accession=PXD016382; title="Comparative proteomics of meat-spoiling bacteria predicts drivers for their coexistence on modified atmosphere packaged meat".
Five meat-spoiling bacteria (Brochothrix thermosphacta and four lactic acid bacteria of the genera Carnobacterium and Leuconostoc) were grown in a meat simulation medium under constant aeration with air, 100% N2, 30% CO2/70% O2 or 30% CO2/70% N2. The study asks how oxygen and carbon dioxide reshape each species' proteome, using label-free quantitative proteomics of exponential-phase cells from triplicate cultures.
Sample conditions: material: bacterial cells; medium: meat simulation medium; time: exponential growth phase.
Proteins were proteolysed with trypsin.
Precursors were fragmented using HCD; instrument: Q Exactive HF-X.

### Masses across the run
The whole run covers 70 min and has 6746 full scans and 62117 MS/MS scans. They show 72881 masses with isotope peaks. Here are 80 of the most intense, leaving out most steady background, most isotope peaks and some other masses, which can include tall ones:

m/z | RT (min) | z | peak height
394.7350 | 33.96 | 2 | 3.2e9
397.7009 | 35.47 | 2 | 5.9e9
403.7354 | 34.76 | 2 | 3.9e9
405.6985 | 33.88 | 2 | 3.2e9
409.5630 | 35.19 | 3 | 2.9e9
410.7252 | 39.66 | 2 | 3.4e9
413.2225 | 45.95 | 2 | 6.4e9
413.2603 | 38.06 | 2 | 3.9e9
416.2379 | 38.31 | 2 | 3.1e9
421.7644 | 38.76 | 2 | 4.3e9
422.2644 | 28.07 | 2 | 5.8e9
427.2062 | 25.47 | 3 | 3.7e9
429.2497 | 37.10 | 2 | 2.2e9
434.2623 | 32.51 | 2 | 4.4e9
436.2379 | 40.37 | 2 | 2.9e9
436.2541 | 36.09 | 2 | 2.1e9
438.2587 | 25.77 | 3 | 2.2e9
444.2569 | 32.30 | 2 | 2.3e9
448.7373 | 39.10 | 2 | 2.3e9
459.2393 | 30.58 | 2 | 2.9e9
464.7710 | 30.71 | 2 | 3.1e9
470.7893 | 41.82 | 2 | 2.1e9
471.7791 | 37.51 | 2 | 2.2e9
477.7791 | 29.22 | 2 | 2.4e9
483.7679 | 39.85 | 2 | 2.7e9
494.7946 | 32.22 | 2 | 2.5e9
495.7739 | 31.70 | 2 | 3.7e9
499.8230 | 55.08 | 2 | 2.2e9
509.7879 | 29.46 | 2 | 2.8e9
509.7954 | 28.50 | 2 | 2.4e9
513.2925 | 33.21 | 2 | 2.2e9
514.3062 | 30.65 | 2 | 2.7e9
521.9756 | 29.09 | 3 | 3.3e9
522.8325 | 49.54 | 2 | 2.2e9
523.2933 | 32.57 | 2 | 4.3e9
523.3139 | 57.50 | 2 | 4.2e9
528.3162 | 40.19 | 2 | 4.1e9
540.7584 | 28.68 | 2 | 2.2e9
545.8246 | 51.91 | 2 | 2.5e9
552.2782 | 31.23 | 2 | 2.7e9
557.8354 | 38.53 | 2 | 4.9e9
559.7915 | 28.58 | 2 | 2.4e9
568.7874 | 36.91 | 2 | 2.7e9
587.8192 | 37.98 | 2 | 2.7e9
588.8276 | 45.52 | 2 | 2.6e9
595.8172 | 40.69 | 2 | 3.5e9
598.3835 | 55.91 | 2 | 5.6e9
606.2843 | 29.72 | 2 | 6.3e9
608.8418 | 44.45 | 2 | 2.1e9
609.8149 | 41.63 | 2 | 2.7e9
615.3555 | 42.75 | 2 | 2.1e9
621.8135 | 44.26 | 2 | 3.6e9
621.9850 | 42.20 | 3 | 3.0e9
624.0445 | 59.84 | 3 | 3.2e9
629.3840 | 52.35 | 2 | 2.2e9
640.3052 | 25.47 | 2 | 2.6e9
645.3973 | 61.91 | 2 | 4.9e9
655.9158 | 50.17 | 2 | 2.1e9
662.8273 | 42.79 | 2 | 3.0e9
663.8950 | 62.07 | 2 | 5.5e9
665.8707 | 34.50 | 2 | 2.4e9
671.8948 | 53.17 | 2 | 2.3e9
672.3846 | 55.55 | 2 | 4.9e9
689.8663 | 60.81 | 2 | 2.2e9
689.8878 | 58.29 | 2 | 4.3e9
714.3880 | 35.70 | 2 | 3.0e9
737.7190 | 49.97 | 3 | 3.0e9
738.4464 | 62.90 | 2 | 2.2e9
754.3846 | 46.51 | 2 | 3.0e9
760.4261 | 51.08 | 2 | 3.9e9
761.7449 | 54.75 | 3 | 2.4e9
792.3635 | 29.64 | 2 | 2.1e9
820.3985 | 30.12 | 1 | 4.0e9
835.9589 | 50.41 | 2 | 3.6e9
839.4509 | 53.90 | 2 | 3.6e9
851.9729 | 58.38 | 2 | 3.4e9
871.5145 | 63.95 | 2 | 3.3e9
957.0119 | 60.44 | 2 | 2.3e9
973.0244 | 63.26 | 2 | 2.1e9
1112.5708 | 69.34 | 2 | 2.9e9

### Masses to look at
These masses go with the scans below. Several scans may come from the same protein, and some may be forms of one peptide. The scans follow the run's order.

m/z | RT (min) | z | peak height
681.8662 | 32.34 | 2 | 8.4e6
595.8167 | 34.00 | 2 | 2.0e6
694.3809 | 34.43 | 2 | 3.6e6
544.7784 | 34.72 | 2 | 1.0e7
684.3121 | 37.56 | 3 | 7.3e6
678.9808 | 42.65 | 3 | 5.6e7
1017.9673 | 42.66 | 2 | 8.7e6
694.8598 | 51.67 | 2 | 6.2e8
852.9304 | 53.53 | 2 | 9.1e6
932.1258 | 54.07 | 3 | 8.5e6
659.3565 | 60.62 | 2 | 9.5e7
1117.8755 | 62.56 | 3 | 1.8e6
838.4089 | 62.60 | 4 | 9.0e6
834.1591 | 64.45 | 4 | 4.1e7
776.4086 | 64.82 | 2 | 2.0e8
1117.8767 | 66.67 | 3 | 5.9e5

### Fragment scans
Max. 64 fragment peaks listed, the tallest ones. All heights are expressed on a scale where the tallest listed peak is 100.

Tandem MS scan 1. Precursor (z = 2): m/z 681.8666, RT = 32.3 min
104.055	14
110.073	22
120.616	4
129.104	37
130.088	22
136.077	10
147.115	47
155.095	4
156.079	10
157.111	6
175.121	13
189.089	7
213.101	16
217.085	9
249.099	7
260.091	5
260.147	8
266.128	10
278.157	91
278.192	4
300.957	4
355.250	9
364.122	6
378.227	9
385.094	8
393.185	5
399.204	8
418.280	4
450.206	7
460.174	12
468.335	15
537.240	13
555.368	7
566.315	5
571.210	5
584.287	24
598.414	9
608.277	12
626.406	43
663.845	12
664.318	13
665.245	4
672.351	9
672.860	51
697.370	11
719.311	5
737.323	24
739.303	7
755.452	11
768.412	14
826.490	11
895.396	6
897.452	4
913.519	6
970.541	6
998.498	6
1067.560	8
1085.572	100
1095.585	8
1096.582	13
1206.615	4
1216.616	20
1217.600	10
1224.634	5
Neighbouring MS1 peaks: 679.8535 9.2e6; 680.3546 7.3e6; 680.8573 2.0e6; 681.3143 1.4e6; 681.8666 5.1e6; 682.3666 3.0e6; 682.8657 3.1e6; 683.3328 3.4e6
Ion assignments: nothing assigned
Best match: not identified

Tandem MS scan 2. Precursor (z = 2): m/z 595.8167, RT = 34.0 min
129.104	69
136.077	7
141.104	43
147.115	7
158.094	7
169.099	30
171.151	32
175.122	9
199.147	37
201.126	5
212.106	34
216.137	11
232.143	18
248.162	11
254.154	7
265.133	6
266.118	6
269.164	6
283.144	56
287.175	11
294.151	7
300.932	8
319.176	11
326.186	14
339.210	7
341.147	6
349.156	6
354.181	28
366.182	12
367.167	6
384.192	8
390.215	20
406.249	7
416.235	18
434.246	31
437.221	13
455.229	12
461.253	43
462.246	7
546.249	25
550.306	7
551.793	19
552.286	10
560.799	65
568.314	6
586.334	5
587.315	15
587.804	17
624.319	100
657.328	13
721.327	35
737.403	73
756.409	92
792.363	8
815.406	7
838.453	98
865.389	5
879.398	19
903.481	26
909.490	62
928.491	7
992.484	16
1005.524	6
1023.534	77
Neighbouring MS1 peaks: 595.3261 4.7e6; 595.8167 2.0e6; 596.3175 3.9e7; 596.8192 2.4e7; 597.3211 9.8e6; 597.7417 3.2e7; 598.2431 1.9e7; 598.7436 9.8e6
Ion assignments: {"147.115": "y(1)", "294.151": "y(2)", "721.327": "y(7)", "792.363": "y(8)", "879.398": "y(9)", "992.484": "y(10)", "199.147": "b(2)", "129.104": "y(1)-H2O", "657.328": "y(7)-CH4SO", "928.491": "y(10)-CH4SO", "171.151": "a(2)"}
Best match: VVISAPASGDM(+15.99)K
Assignment confidence: good
From: Glyceraldehyde-3-phosphate dehydrogenase (gap, A0A2R7ZY66)

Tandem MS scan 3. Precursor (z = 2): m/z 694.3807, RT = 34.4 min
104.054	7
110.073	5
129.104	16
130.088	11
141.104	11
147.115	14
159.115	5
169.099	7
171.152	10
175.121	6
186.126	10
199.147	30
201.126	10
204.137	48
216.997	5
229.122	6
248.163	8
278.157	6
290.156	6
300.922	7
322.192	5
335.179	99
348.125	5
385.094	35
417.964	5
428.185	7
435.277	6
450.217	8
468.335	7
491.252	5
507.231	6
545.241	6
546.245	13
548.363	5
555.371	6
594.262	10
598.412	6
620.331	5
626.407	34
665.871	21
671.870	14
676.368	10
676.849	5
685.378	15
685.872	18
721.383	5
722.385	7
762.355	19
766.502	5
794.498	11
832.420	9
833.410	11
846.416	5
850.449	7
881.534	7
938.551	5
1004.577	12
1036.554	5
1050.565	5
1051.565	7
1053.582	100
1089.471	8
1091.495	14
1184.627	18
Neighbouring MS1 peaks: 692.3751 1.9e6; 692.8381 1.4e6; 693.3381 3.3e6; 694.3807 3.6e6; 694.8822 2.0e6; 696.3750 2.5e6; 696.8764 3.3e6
Ion assignments: {"147.115": "y(1)", "335.179": "y(2)", "507.231": "y(4)", "594.262": "y(5)", "762.355": "y(7)", "468.335": "b(4)", "555.371": "b(5)", "626.407": "b(6)", "794.498": "b(8)", "881.534": "b(9)", "938.551": "b(10)", "1053.582": "b(11)", "129.104": "y(1)-H2O", "130.088": "y(1)-NH3", "1036.554": "b(11)-NH3", "598.412": "a(6)", "766.502": "a(8)", "685.378": "precursor-H2O++", "685.872": "precursor-NH3++", "141.104": "internal-AP-CO", "169.099": "internal-AP", "171.152": "internal-VV-CO", "199.147": "internal-VV", "201.126": "internal-IS", "428.185": "internal-PASGD", "104.054": "imm. M"}
Best match: RVVISAPASGDM(+57.02)K
Assignment confidence: tentative
Lower-ranked matches: RVVISAPASGDMK(+57.02) - speculative
Too few site-determining ions to place the modification firmly.
From: Glyceraldehyde-3-phosphate dehydrogenase (gap, A0A2R7ZY66), if the peptide is right

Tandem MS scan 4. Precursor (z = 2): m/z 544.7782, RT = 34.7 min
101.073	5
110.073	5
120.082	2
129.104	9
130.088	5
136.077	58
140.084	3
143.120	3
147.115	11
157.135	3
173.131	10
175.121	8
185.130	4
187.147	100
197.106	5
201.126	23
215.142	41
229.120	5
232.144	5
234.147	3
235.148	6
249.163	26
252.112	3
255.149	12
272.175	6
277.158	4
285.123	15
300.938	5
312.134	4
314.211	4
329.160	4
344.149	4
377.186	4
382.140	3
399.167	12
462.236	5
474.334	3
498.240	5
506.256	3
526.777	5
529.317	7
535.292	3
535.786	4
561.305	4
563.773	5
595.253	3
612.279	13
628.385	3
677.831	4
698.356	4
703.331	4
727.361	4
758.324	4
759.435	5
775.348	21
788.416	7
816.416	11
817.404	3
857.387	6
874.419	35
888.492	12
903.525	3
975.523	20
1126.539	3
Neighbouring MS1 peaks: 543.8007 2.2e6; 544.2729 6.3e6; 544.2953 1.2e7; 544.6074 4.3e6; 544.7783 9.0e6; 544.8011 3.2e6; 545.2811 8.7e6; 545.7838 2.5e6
Ion assignments: {"285.123": "y(2)", "399.167": "y(3)", "498.240": "y(4)", "612.279": "y(5)", "775.348": "y(6)", "874.419": "y(7)", "215.142": "b(2)", "314.211": "b(3)", "382.140": "y(3)-NH3", "595.253": "y(5)-NH3", "758.324": "y(6)-NH3", "857.387": "y(7)-NH3", "187.147": "a(2)", "252.112": "internal-NH", "377.186": "internal-VYN", "110.073": "imm. H", "136.077": "imm. Y"}
Best match: TIVYNVNHE
Assignment confidence: firm
From: Glyceraldehyde-3-phosphate dehydrogenase (gap, A0A2R7ZY66)

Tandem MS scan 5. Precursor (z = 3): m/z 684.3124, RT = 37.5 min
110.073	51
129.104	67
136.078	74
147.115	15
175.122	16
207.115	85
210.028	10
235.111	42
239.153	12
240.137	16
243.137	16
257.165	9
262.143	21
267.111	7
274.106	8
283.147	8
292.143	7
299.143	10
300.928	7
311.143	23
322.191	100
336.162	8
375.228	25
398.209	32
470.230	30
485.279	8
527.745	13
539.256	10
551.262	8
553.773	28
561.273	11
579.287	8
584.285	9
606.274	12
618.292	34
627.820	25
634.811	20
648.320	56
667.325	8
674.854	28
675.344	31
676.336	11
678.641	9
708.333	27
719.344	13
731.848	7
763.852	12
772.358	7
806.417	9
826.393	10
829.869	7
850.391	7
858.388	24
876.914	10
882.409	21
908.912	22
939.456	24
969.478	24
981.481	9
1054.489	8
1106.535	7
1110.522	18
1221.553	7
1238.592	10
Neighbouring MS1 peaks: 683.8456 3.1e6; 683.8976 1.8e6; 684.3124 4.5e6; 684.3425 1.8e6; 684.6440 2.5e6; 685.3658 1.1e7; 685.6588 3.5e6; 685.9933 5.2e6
Ion assignments: {"175.122": "y(1)", "322.191": "y(2)", "551.262": "y(5)", "648.320": "y(6)", "939.456": "y(9)", "470.230": "y(9)++", "1054.489": "y(10)", "527.745": "y(10)++", "584.285": "y(11)++", "634.811": "y(12)++", "708.333": "y(13)++", "772.358": "y(14)++", "829.869": "y(15)++", "858.388": "y(16)++", "908.912": "y(17)++", "606.274": "y(17)+++", "235.111": "b(2)", "336.162": "b(3)", "676.336": "y(13)-CH4SO++", "763.852": "y(14)-NH3++", "876.914": "y(17)-CH4SO++", "207.115": "a(2)", "678.641": "precursor-NH3+++", "274.106": "internal-TGD", "292.143": "internal-GPH", "110.073": "imm. H", "136.078": "imm. Y"}
Best match: AYTGDQM(+15.99)TLDGPHPGGDFR
Assignment confidence: firm
From: Glyceraldehyde-3-phosphate dehydrogenase (gap, A0A2R7ZY66)

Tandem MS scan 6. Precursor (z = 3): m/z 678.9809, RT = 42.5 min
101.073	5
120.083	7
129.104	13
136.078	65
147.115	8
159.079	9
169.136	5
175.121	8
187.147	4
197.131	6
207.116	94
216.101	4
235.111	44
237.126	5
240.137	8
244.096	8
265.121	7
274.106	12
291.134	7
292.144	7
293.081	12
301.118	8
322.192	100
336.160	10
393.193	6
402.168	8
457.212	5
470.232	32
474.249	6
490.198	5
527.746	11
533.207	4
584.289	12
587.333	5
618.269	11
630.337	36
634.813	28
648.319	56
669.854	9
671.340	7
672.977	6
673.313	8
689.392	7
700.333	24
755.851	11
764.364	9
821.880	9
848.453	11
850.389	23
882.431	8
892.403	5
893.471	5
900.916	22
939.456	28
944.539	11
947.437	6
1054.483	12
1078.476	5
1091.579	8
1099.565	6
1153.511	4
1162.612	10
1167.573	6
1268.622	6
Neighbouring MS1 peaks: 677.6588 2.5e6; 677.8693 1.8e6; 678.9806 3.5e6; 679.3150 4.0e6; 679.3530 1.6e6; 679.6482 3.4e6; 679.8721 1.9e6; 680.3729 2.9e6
Against scan 5, this peptide measures about 15.99 Da lighter. Shared peaks include scan 5's y(2), y(6), y(9), y(9)++, y(10), y(10)++, y(11)++ and y(12)++. Shifted by that mass, divided by the ion's charge: scan 5's y(13)++ to 700.333, y(14)++ to 764.364, y(15)++ to 821.880, y(16)++ to 850.389, y(17)++ to 900.916.
Ion assignments: {"175.121": "y(1)", "322.192": "y(2)", "648.319": "y(6)", "393.193": "y(7)++", "882.431": "y(8)", "939.456": "y(9)", "470.232": "y(9)++", "1054.483": "y(10)", "527.746": "y(10)++", "1167.573": "y(11)", "584.289": "y(11)++", "1268.622": "y(12)", "634.813": "y(12)++", "700.333": "y(13)++", "764.364": "y(14)++", "821.880": "y(15)++", "850.389": "y(16)++", "900.916": "y(17)++", "235.111": "b(2)", "336.160": "b(3)", "755.851": "y(14)-NH3++", "892.403": "y(17)-NH3++", "490.198": "b(5)-H2O", "207.116": "a(2)", "672.977": "precursor-H2O+++", "159.079": "internal-TG", "216.101": "internal-DQ-CO", "237.126": "internal-YT-CO", "244.096": "internal-DQ", "265.121": "internal-YT", "274.106": "internal-TGD", "292.144": "internal-GPH", "301.118": "internal-GDQ", "402.168": "internal-TGDQ", "101.073": "imm. Q", "120.083": "imm. F", "136.078": "imm. Y", "673.313": "precursor-H2O+++ isotope"}
Best match: AYTGDQMTLDGPHPGGDFR
Assignment confidence: firm
From: Glyceraldehyde-3-phosphate dehydrogenase (gap, A0A2R7ZY66)

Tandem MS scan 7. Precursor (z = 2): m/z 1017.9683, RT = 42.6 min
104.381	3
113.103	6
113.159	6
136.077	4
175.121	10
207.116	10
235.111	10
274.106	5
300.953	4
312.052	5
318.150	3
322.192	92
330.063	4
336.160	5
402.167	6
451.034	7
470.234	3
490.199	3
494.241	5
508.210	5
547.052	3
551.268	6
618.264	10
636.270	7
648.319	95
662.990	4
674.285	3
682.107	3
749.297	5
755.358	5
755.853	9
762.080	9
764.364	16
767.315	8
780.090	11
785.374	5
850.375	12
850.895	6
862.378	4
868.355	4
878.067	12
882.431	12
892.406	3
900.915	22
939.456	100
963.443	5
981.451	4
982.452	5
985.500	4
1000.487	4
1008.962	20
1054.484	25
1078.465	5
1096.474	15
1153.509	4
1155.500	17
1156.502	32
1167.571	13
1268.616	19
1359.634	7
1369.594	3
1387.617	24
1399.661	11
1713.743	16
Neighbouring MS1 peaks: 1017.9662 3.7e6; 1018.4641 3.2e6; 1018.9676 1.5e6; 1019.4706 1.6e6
The same neutral mass as scan 6, in a different charge state and at about the same time. Shared peaks include scan 6's y(8), y(9), y(9)++, y(10), y(11), y(12), y(14)++ and y(17)++.
Ion assignments: {"175.121": "y(1)", "322.192": "y(2)", "494.241": "y(4)", "551.268": "y(5)", "648.319": "y(6)", "785.374": "y(7)", "882.431": "y(8)", "939.456": "y(9)", "470.234": "y(9)++", "1054.484": "y(10)", "1167.571": "y(11)", "1268.616": "y(12)", "1399.661": "y(13)", "764.364": "y(14)++", "900.915": "y(17)++", "982.452": "y(18)++", "235.111": "b(2)", "336.160": "b(3)", "508.210": "b(5)", "636.270": "b(6)", "767.315": "b(7)", "868.355": "b(8)", "981.451": "b(9)", "1096.474": "b(10)", "1153.509": "b(11)", "1387.617": "b(13)", "1713.743": "b(17)", "755.358": "y(14)-H2O++", "755.853": "y(14)-NH3++", "892.406": "y(17)-NH3++", "318.150": "b(3)-H2O", "490.199": "b(5)-H2O", "618.264": "b(6)-H2O", "749.297": "b(7)-H2O", "963.443": "b(9)-H2O", "1078.465": "b(10)-H2O", "1369.594": "b(13)-H2O", "207.116": "a(2)", "1008.962": "precursor-H2O++", "274.106": "internal-TGD", "402.167": "internal-TGDQ", "136.077": "imm. Y"}
Best match: AYTGDQMTLDGPHPGGDFR
Assignment confidence: firm
From: Glyceraldehyde-3-phosphate dehydrogenase (gap, A0A2R7ZY66)

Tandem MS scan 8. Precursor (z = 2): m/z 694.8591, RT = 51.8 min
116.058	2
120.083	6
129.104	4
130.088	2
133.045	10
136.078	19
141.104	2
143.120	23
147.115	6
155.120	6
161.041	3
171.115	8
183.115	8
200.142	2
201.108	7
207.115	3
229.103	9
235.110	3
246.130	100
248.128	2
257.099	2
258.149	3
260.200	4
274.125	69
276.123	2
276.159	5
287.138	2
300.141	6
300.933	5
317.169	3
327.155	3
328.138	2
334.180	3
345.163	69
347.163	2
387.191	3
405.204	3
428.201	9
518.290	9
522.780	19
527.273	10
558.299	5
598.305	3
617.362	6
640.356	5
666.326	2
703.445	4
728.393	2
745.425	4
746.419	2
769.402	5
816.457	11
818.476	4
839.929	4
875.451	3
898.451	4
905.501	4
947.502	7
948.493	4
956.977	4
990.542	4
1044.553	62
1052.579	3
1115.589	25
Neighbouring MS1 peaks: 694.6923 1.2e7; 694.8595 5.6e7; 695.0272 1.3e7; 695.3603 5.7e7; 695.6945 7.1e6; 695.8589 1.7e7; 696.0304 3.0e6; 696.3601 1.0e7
Ion assignments: {"147.115": "y(1)", "276.159": "y(2)", "405.204": "y(3)", "518.290": "y(4)", "617.362": "y(5)", "745.425": "y(6)", "816.457": "y(7)", "947.502": "y(8)", "1044.553": "y(9)", "522.780": "y(9)++", "1115.589": "y(10)", "558.299": "y(10)++", "274.125": "b(2)", "345.163": "b(3)", "129.104": "y(1)-H2O", "130.088": "y(1)-NH3", "258.149": "y(2)-H2O", "387.191": "y(3)-H2O", "728.393": "y(6)-NH3", "327.155": "b(3)-H2O", "133.045": "a(1)", "246.130": "a(2)", "317.169": "a(3)", "201.108": "internal-PM-CO", "229.103": "internal-PM", "300.141": "internal-APM", "428.201": "internal-PMAQ", "527.273": "internal-PMAQV", "640.356": "internal-PMAQVL"}
Best match: C(+57.02)LAPMAQVLEEK
Assignment confidence: firm
From: Glyceraldehyde-3-phosphate dehydrogenase (gap, A0A2R7ZY66)

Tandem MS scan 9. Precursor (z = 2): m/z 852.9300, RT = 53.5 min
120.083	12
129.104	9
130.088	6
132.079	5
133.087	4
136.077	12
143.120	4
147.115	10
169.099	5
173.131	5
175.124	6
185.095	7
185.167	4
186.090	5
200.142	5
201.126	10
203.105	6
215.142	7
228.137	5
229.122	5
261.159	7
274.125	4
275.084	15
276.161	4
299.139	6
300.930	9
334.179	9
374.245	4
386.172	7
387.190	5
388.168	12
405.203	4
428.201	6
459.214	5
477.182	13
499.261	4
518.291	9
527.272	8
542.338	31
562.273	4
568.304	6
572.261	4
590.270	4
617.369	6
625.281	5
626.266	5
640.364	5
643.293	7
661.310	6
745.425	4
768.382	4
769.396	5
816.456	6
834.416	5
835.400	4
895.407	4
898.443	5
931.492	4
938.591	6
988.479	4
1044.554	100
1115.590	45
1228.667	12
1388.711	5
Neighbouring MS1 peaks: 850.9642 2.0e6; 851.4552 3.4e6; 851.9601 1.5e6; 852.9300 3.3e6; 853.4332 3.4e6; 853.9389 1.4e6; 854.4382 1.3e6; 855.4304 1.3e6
Against scan 8, the neutral mass is about 316.14 Da heavier. The peaks in common include that scan's y(1), y(2), y(3), y(4), y(6), y(7), y(9) and y(10). Shifted by that mass: that scan's b(2) to 590.270 (b(5) here), b(3) to 661.310 (b(6) here).
Ion assignments: {"147.115": "y(1)", "276.161": "y(2)", "405.203": "y(3)", "518.291": "y(4)", "745.425": "y(6)", "816.456": "y(7)", "1044.554": "y(9)", "1115.590": "y(10)", "1228.667": "y(11)", "1388.711": "y(12)", "203.105": "b(2)", "477.182": "b(4)", "590.270": "b(5)", "661.310": "b(6)", "129.104": "y(1)-H2O", "130.088": "y(1)-NH3", "387.190": "y(3)-H2O", "185.095": "b(2)-H2O", "299.139": "b(3)-H2O", "572.261": "b(5)-H2O", "643.293": "b(6)-H2O", "562.273": "a(5)", "169.099": "internal-AP", "200.142": "internal-QV-CO", "228.137": "internal-QV", "274.125": "internal-C(+57.02)L", "275.084": "internal-NC(+57.02)", "388.168": "internal-NC(+57.02)L", "428.201": "internal-PMAQ", "527.272": "internal-PMAQV"}
Best match: TTNC(+57.02)LAPMAQVLEEK
Assignment confidence: firm
From: Glyceraldehyde-3-phosphate dehydrogenase (gap, A0A2R7ZY66)

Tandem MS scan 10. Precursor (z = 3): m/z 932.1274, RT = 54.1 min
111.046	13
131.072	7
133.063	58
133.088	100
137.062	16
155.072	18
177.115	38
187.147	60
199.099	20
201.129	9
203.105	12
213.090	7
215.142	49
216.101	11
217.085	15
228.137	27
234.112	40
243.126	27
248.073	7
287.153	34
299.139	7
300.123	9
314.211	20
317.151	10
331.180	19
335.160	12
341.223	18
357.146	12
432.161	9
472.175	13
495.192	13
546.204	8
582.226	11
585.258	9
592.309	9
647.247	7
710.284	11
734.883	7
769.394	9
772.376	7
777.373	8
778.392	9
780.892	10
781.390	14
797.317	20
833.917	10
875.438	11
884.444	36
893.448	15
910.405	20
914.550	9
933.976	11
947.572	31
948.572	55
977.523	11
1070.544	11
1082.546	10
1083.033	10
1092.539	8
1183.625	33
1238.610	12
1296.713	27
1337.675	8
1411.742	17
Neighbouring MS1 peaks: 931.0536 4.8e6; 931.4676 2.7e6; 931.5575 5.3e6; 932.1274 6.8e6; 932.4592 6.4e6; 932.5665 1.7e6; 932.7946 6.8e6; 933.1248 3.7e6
Ion assignments: {"133.063": "y(1)", "234.112": "y(2)", "335.160": "y(3)", "495.192": "y(4)", "582.226": "y(5)", "710.284": "y(7)", "797.317": "y(8)", "910.405": "y(9)", "215.142": "b(2)", "314.211": "b(3)", "1070.544": "b(9)", "1183.625": "b(10)", "592.309": "b(10)++", "1296.713": "b(11)", "1411.742": "b(12)", "734.883": "b(13)++", "778.392": "b(14)++", "893.448": "b(16)++", "216.101": "y(2)-H2O", "217.085": "y(2)-NH3", "317.151": "y(3)-H2O", "769.394": "b(14)-H2O++", "833.917": "b(15)-H2O++", "884.444": "b(16)-H2O++", "933.976": "b(17)-H2O++", "187.147": "a(2)", "203.105": "internal-TT", "248.073": "internal-SC(+57.02)"}
Best match: TIVYNVNHEILDGSETVISGASC(+57.02)TTN
Assignment confidence: firm
From: Glyceraldehyde-3-phosphate dehydrogenase (gap, A0A2R7ZY66)

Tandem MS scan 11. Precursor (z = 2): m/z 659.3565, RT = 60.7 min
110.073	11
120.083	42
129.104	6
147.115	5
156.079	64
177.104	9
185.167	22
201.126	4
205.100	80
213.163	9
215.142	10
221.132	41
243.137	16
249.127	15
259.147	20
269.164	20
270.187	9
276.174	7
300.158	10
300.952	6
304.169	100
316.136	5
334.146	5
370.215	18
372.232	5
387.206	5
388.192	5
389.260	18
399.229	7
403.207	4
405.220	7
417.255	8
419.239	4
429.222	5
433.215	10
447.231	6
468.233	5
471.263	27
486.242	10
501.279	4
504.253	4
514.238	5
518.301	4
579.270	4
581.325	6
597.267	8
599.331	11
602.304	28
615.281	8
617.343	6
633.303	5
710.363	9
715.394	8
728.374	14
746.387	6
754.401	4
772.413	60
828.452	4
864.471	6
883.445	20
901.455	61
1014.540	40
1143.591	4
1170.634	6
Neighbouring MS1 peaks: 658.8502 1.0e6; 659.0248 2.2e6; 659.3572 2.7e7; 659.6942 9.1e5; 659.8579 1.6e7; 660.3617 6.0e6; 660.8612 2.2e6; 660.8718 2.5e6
Ion assignments: {"156.079": "y(1)", "269.164": "y(2)", "370.215": "y(3)", "471.263": "y(4)", "602.304": "y(5)", "715.394": "y(6)", "772.413": "y(7)", "901.455": "y(8)", "1014.540": "y(9)", "1170.634": "y(11)", "205.100": "b(2)", "304.169": "b(3)", "417.255": "b(4)", "754.401": "y(7)-H2O", "883.445": "y(8)-H2O", "177.104": "a(2)", "276.174": "a(3)", "389.260": "a(4)", "185.167": "internal-VI-CO", "213.163": "internal-VI", "215.142": "internal-TI", "243.137": "internal-IE", "270.187": "internal-GVI", "300.158": "internal-IEG", "316.136": "internal-MTT-H2O", "334.146": "internal-MTT", "399.229": "internal-GVIE", "403.207": "internal-GLMT", "447.231": "internal-LMTT", "110.073": "imm. H", "120.083": "imm. F"}
Best match: FGVIEGLMTTIH
Assignment confidence: firm
From: Glyceraldehyde-3-phosphate dehydrogenase (gap, A0A2R7ZY66)

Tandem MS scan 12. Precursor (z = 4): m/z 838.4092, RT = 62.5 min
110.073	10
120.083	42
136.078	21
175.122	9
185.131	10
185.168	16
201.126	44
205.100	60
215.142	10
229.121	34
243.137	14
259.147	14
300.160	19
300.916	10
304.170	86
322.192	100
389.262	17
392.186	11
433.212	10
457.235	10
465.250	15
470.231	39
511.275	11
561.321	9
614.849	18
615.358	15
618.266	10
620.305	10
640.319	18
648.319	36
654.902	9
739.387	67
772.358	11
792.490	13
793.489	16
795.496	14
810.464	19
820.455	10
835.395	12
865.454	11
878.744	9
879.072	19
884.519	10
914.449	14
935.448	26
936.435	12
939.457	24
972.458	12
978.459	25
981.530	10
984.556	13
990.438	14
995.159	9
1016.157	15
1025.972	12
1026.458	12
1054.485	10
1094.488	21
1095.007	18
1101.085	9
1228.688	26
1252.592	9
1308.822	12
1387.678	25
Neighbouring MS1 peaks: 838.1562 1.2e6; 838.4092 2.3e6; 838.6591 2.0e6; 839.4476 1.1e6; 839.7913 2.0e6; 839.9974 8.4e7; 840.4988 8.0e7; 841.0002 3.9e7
Ion assignments: {"175.122": "y(1)", "322.192": "y(2)", "648.319": "y(6)", "939.457": "y(9)", "470.231": "y(9)++", "1054.485": "y(10)", "772.358": "y(14)++", "990.438": "y(18)++", "1025.972": "y(19)++", "1094.488": "y(20)++", "878.744": "y(24)+++", "935.448": "y(26)+++", "978.459": "y(27)+++", "1016.157": "y(28)+++", "205.100": "b(2)", "304.170": "b(3)", "201.126": "internal-LD-CO", "215.142": "internal-TI", "229.121": "internal-LD", "243.137": "internal-IE", "300.160": "internal-IEG", "110.073": "imm. H", "120.083": "imm. F", "136.078": "imm. Y", "879.072": "y(24)+++ isotope"}
Best match: FGVIEGLMTTIHAYTGDQM(+15.99)TLDGPHPGGDFR via the M+1 peak
Assignment confidence: good
From: Glyceraldehyde-3-phosphate dehydrogenase (gap, A0A2R7ZY66)

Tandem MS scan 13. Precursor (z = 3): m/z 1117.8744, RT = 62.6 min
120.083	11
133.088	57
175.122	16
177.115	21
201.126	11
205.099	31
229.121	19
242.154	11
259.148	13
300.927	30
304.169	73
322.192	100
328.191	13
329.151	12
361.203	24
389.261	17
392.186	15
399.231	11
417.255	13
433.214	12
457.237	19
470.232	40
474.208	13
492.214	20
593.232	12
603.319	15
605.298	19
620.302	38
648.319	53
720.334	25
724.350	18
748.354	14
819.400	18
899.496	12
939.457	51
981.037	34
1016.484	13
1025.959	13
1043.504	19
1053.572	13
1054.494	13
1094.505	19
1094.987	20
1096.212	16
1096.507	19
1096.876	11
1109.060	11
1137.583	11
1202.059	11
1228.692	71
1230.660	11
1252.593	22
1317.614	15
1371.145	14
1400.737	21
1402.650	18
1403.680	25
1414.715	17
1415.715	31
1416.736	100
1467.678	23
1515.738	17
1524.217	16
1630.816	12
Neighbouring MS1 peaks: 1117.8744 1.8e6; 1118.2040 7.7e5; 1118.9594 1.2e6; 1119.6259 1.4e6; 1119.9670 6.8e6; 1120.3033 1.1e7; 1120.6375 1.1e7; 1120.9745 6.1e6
Ion assignments: {"175.122": "y(1)", "322.192": "y(2)", "648.319": "y(6)", "939.457": "y(9)", "470.232": "y(9)++", "1054.494": "y(10)", "1094.987": "y(20)++", "1202.059": "y(22)++", "1467.678": "y(27)++", "1524.217": "y(28)++", "1016.484": "y(28)+++", "205.099": "b(2)", "304.169": "b(3)", "417.255": "b(4)", "603.319": "b(6)", "389.261": "a(4)", "399.231": "internal-GVIE", "474.208": "internal-PGGDF", "120.083": "imm. F"}
Best match: FGVIEGLMTTIHAYTGDQ(+0.98)M(+15.99)TLDGPHPGGDFR via the M+1 peak
Assignment confidence: fair
Lower-ranked matches: FGVIEGLMTTIHAYTGDQM(+15.99)TLDGPHPGGDFR via the M+2 peak - speculative
Deamidation and a 13C precursor both add about 1 Da.
From: Glyceraldehyde-3-phosphate dehydrogenase (gap, A0A2R7ZY66)

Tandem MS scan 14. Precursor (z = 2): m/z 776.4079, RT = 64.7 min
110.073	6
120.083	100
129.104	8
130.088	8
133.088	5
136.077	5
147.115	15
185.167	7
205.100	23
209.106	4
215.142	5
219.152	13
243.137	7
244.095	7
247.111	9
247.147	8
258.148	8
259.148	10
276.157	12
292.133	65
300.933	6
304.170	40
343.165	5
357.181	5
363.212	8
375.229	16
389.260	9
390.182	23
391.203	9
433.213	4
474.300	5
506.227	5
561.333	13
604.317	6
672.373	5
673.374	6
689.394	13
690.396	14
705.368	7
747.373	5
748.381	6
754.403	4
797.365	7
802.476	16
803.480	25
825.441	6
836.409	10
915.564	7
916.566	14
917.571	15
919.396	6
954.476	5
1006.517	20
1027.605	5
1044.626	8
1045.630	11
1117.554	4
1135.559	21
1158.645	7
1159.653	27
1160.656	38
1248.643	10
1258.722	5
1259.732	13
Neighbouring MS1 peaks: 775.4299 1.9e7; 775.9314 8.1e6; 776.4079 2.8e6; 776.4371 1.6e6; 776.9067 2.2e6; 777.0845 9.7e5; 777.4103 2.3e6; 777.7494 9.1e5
Relative to scan 11, this peptide measures about 234.10 Da heavier. The peaks in common include scan 11's b(2) and b(3). Moved by the same mass: that scan's y(1) to 390.182 (y(3) here), y(3) to 604.317 (y(5) here), y(4) to 705.368 (y(6) here), y(5) to 836.409 (y(7) here), y(7) to 1006.517 (y(9) here).
Ion assignments: {"390.182": "y(3)", "604.317": "y(5)", "705.368": "y(6)", "836.409": "y(7)", "1006.517": "y(9)", "1135.559": "y(10)", "1248.643": "y(11)", "205.100": "b(2)", "304.170": "b(3)", "1117.554": "y(10)-H2O", "110.073": "imm. H", "120.083": "imm. F", "136.077": "imm. Y"}
Best match: FGVIEGLMTTIHAY
Assignment confidence: firm
From: Glyceraldehyde-3-phosphate dehydrogenase (gap, A0A2R7ZY66)

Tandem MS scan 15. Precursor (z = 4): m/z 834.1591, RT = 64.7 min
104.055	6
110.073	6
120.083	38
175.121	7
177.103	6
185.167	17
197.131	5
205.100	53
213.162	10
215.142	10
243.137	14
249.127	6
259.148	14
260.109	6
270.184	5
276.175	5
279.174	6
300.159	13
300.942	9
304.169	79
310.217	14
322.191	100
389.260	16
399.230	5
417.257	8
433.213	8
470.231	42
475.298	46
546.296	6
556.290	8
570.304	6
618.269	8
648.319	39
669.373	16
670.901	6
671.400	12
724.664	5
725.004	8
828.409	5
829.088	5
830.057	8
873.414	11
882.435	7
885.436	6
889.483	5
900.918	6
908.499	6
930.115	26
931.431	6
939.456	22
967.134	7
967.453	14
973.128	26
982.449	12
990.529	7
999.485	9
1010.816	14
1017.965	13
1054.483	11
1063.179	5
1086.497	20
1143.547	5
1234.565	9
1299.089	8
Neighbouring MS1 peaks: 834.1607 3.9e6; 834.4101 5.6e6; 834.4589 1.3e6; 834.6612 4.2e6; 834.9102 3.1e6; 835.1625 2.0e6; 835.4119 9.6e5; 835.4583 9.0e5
Against scan 7, this peptide measures about 1298.69 Da heavier. Recurring here: scan 7's y(2), y(6), y(8), y(9), y(9)++, y(10), y(17)++ and y(18)++.
Ion assignments: {"175.121": "y(1)", "322.191": "y(2)", "648.319": "y(6)", "882.435": "y(8)", "939.456": "y(9)", "470.231": "y(9)++", "1054.483": "y(10)", "900.918": "y(17)++", "982.449": "y(18)++", "1017.965": "y(19)++", "1086.497": "y(20)++", "724.664": "y(20)+++", "873.414": "y(24)+++", "930.115": "y(26)+++", "973.128": "y(27)+++", "1010.816": "y(28)+++", "205.100": "b(2)", "304.169": "b(3)", "417.257": "b(4)", "546.296": "b(5)", "177.103": "a(2)", "276.175": "a(3)", "389.260": "a(4)", "185.167": "internal-VI-CO", "197.131": "internal-TI-H2O", "213.162": "internal-VI", "215.142": "internal-TI", "243.137": "internal-IE", "260.109": "internal-QM", "270.184": "internal-GVI", "300.159": "internal-IEG", "399.230": "internal-GVIE", "104.055": "imm. M", "110.073": "imm. H", "120.083": "imm. F", "725.004": "y(20)+++ isotope"}
Best match: FGVIEGLMTTIHAYTGDQMTLDGPHPGGDFR
Assignment confidence: firm
From: Glyceraldehyde-3-phosphate dehydrogenase (gap, A0A2R7ZY66)

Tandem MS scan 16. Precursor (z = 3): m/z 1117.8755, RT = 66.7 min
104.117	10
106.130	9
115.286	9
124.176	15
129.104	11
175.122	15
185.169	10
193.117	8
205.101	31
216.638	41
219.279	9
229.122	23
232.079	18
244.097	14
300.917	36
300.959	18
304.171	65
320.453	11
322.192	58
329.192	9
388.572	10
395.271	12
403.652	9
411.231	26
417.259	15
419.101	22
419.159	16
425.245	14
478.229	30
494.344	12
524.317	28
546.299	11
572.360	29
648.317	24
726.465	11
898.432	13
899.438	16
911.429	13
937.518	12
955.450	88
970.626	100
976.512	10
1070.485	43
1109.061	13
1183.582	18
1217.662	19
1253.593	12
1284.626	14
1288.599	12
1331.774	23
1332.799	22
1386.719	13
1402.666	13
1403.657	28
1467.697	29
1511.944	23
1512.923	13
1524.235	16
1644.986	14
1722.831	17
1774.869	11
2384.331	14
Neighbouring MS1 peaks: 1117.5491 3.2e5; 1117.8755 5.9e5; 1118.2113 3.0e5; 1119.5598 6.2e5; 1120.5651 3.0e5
Ion assignments: {"175.122": "y(1)", "322.192": "y(2)", "648.317": "y(6)", "898.432": "y(8)", "955.450": "y(9)", "478.229": "y(9)++", "1070.485": "y(10)", "1183.582": "y(11)", "1284.626": "y(12)", "1402.666": "y(26)++", "205.101": "b(2)", "304.171": "b(3)", "417.259": "b(4)", "546.299": "b(5)", "899.438": "y(8) isotope"}
Best match: FGVIEGLMTTIHAYTGDQMTLDGPH(+15.99)PGGDFR via the M+2 peak
Assignment confidence: tentative
Lower-ranked matches: FGVIEGLMTTIHAYTGDQMTLDGP(+15.99)HPGGDFR via the M+2 peak - speculative; FGVIEGLMTTIHAYTGDQMTLDGPHP(+15.99)GGDFR via the M+2 peak - speculative
Too few site-determining ions to place the modification firmly.
From: Glyceraldehyde-3-phosphate dehydrogenase (gap, A0A2R7ZY66)

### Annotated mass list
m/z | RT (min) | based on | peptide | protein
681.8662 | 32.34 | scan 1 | no label | -
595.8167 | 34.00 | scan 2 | VVISAPASGDM(+15.99)K | gap
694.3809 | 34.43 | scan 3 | RVVISAPASGDM(+57.02)K (uncertain) | gap, if the peptide is right
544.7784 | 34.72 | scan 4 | TIVYNVNHE | gap
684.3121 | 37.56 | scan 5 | AYTGDQM(+15.99)TLDGPHPGGDFR | gap
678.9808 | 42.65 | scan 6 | AYTGDQMTLDGPHPGGDFR | gap
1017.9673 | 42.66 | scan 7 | AYTGDQMTLDGPHPGGDFR | gap
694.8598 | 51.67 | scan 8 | C(+57.02)LAPMAQVLEEK | gap
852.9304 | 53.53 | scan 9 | TTNC(+57.02)LAPMAQVLEEK | gap
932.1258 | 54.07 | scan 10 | TIVYNVNHEILDGSETVISGASC(+57.02)TTN | gap
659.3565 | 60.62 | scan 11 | FGVIEGLMTTIH | gap
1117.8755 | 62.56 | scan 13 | FGVIEGLMTTIHAYTGDQ(+0.98)M(+15.99)TLDGPHPGGDFR via the M+1 peak (uncertain) | gap
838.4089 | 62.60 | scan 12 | FGVIEGLMTTIHAYTGDQM(+15.99)TLDGPHPGGDFR via the M+1 peak | gap
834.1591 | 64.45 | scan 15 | FGVIEGLMTTIHAYTGDQMTLDGPHPGGDFR | gap
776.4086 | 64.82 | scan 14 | FGVIEGLMTTIHAY | gap
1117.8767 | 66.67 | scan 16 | FGVIEGLMTTIHAYTGDQMTLDGPH(+15.99)PGGDFR via the M+2 peak (site uncertain) | gap

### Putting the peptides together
- Scans 2, 4, 5, 6, 7, 8, 9, 10, 11, 12, 13, 14, 15 and 16: 9 peptides of Glyceraldehyde-3-phosphate dehydrogenase (gap, A0A2R7ZY66). These scans cover residues 117-197 of its 334 residues. Scan 3 may belong here too.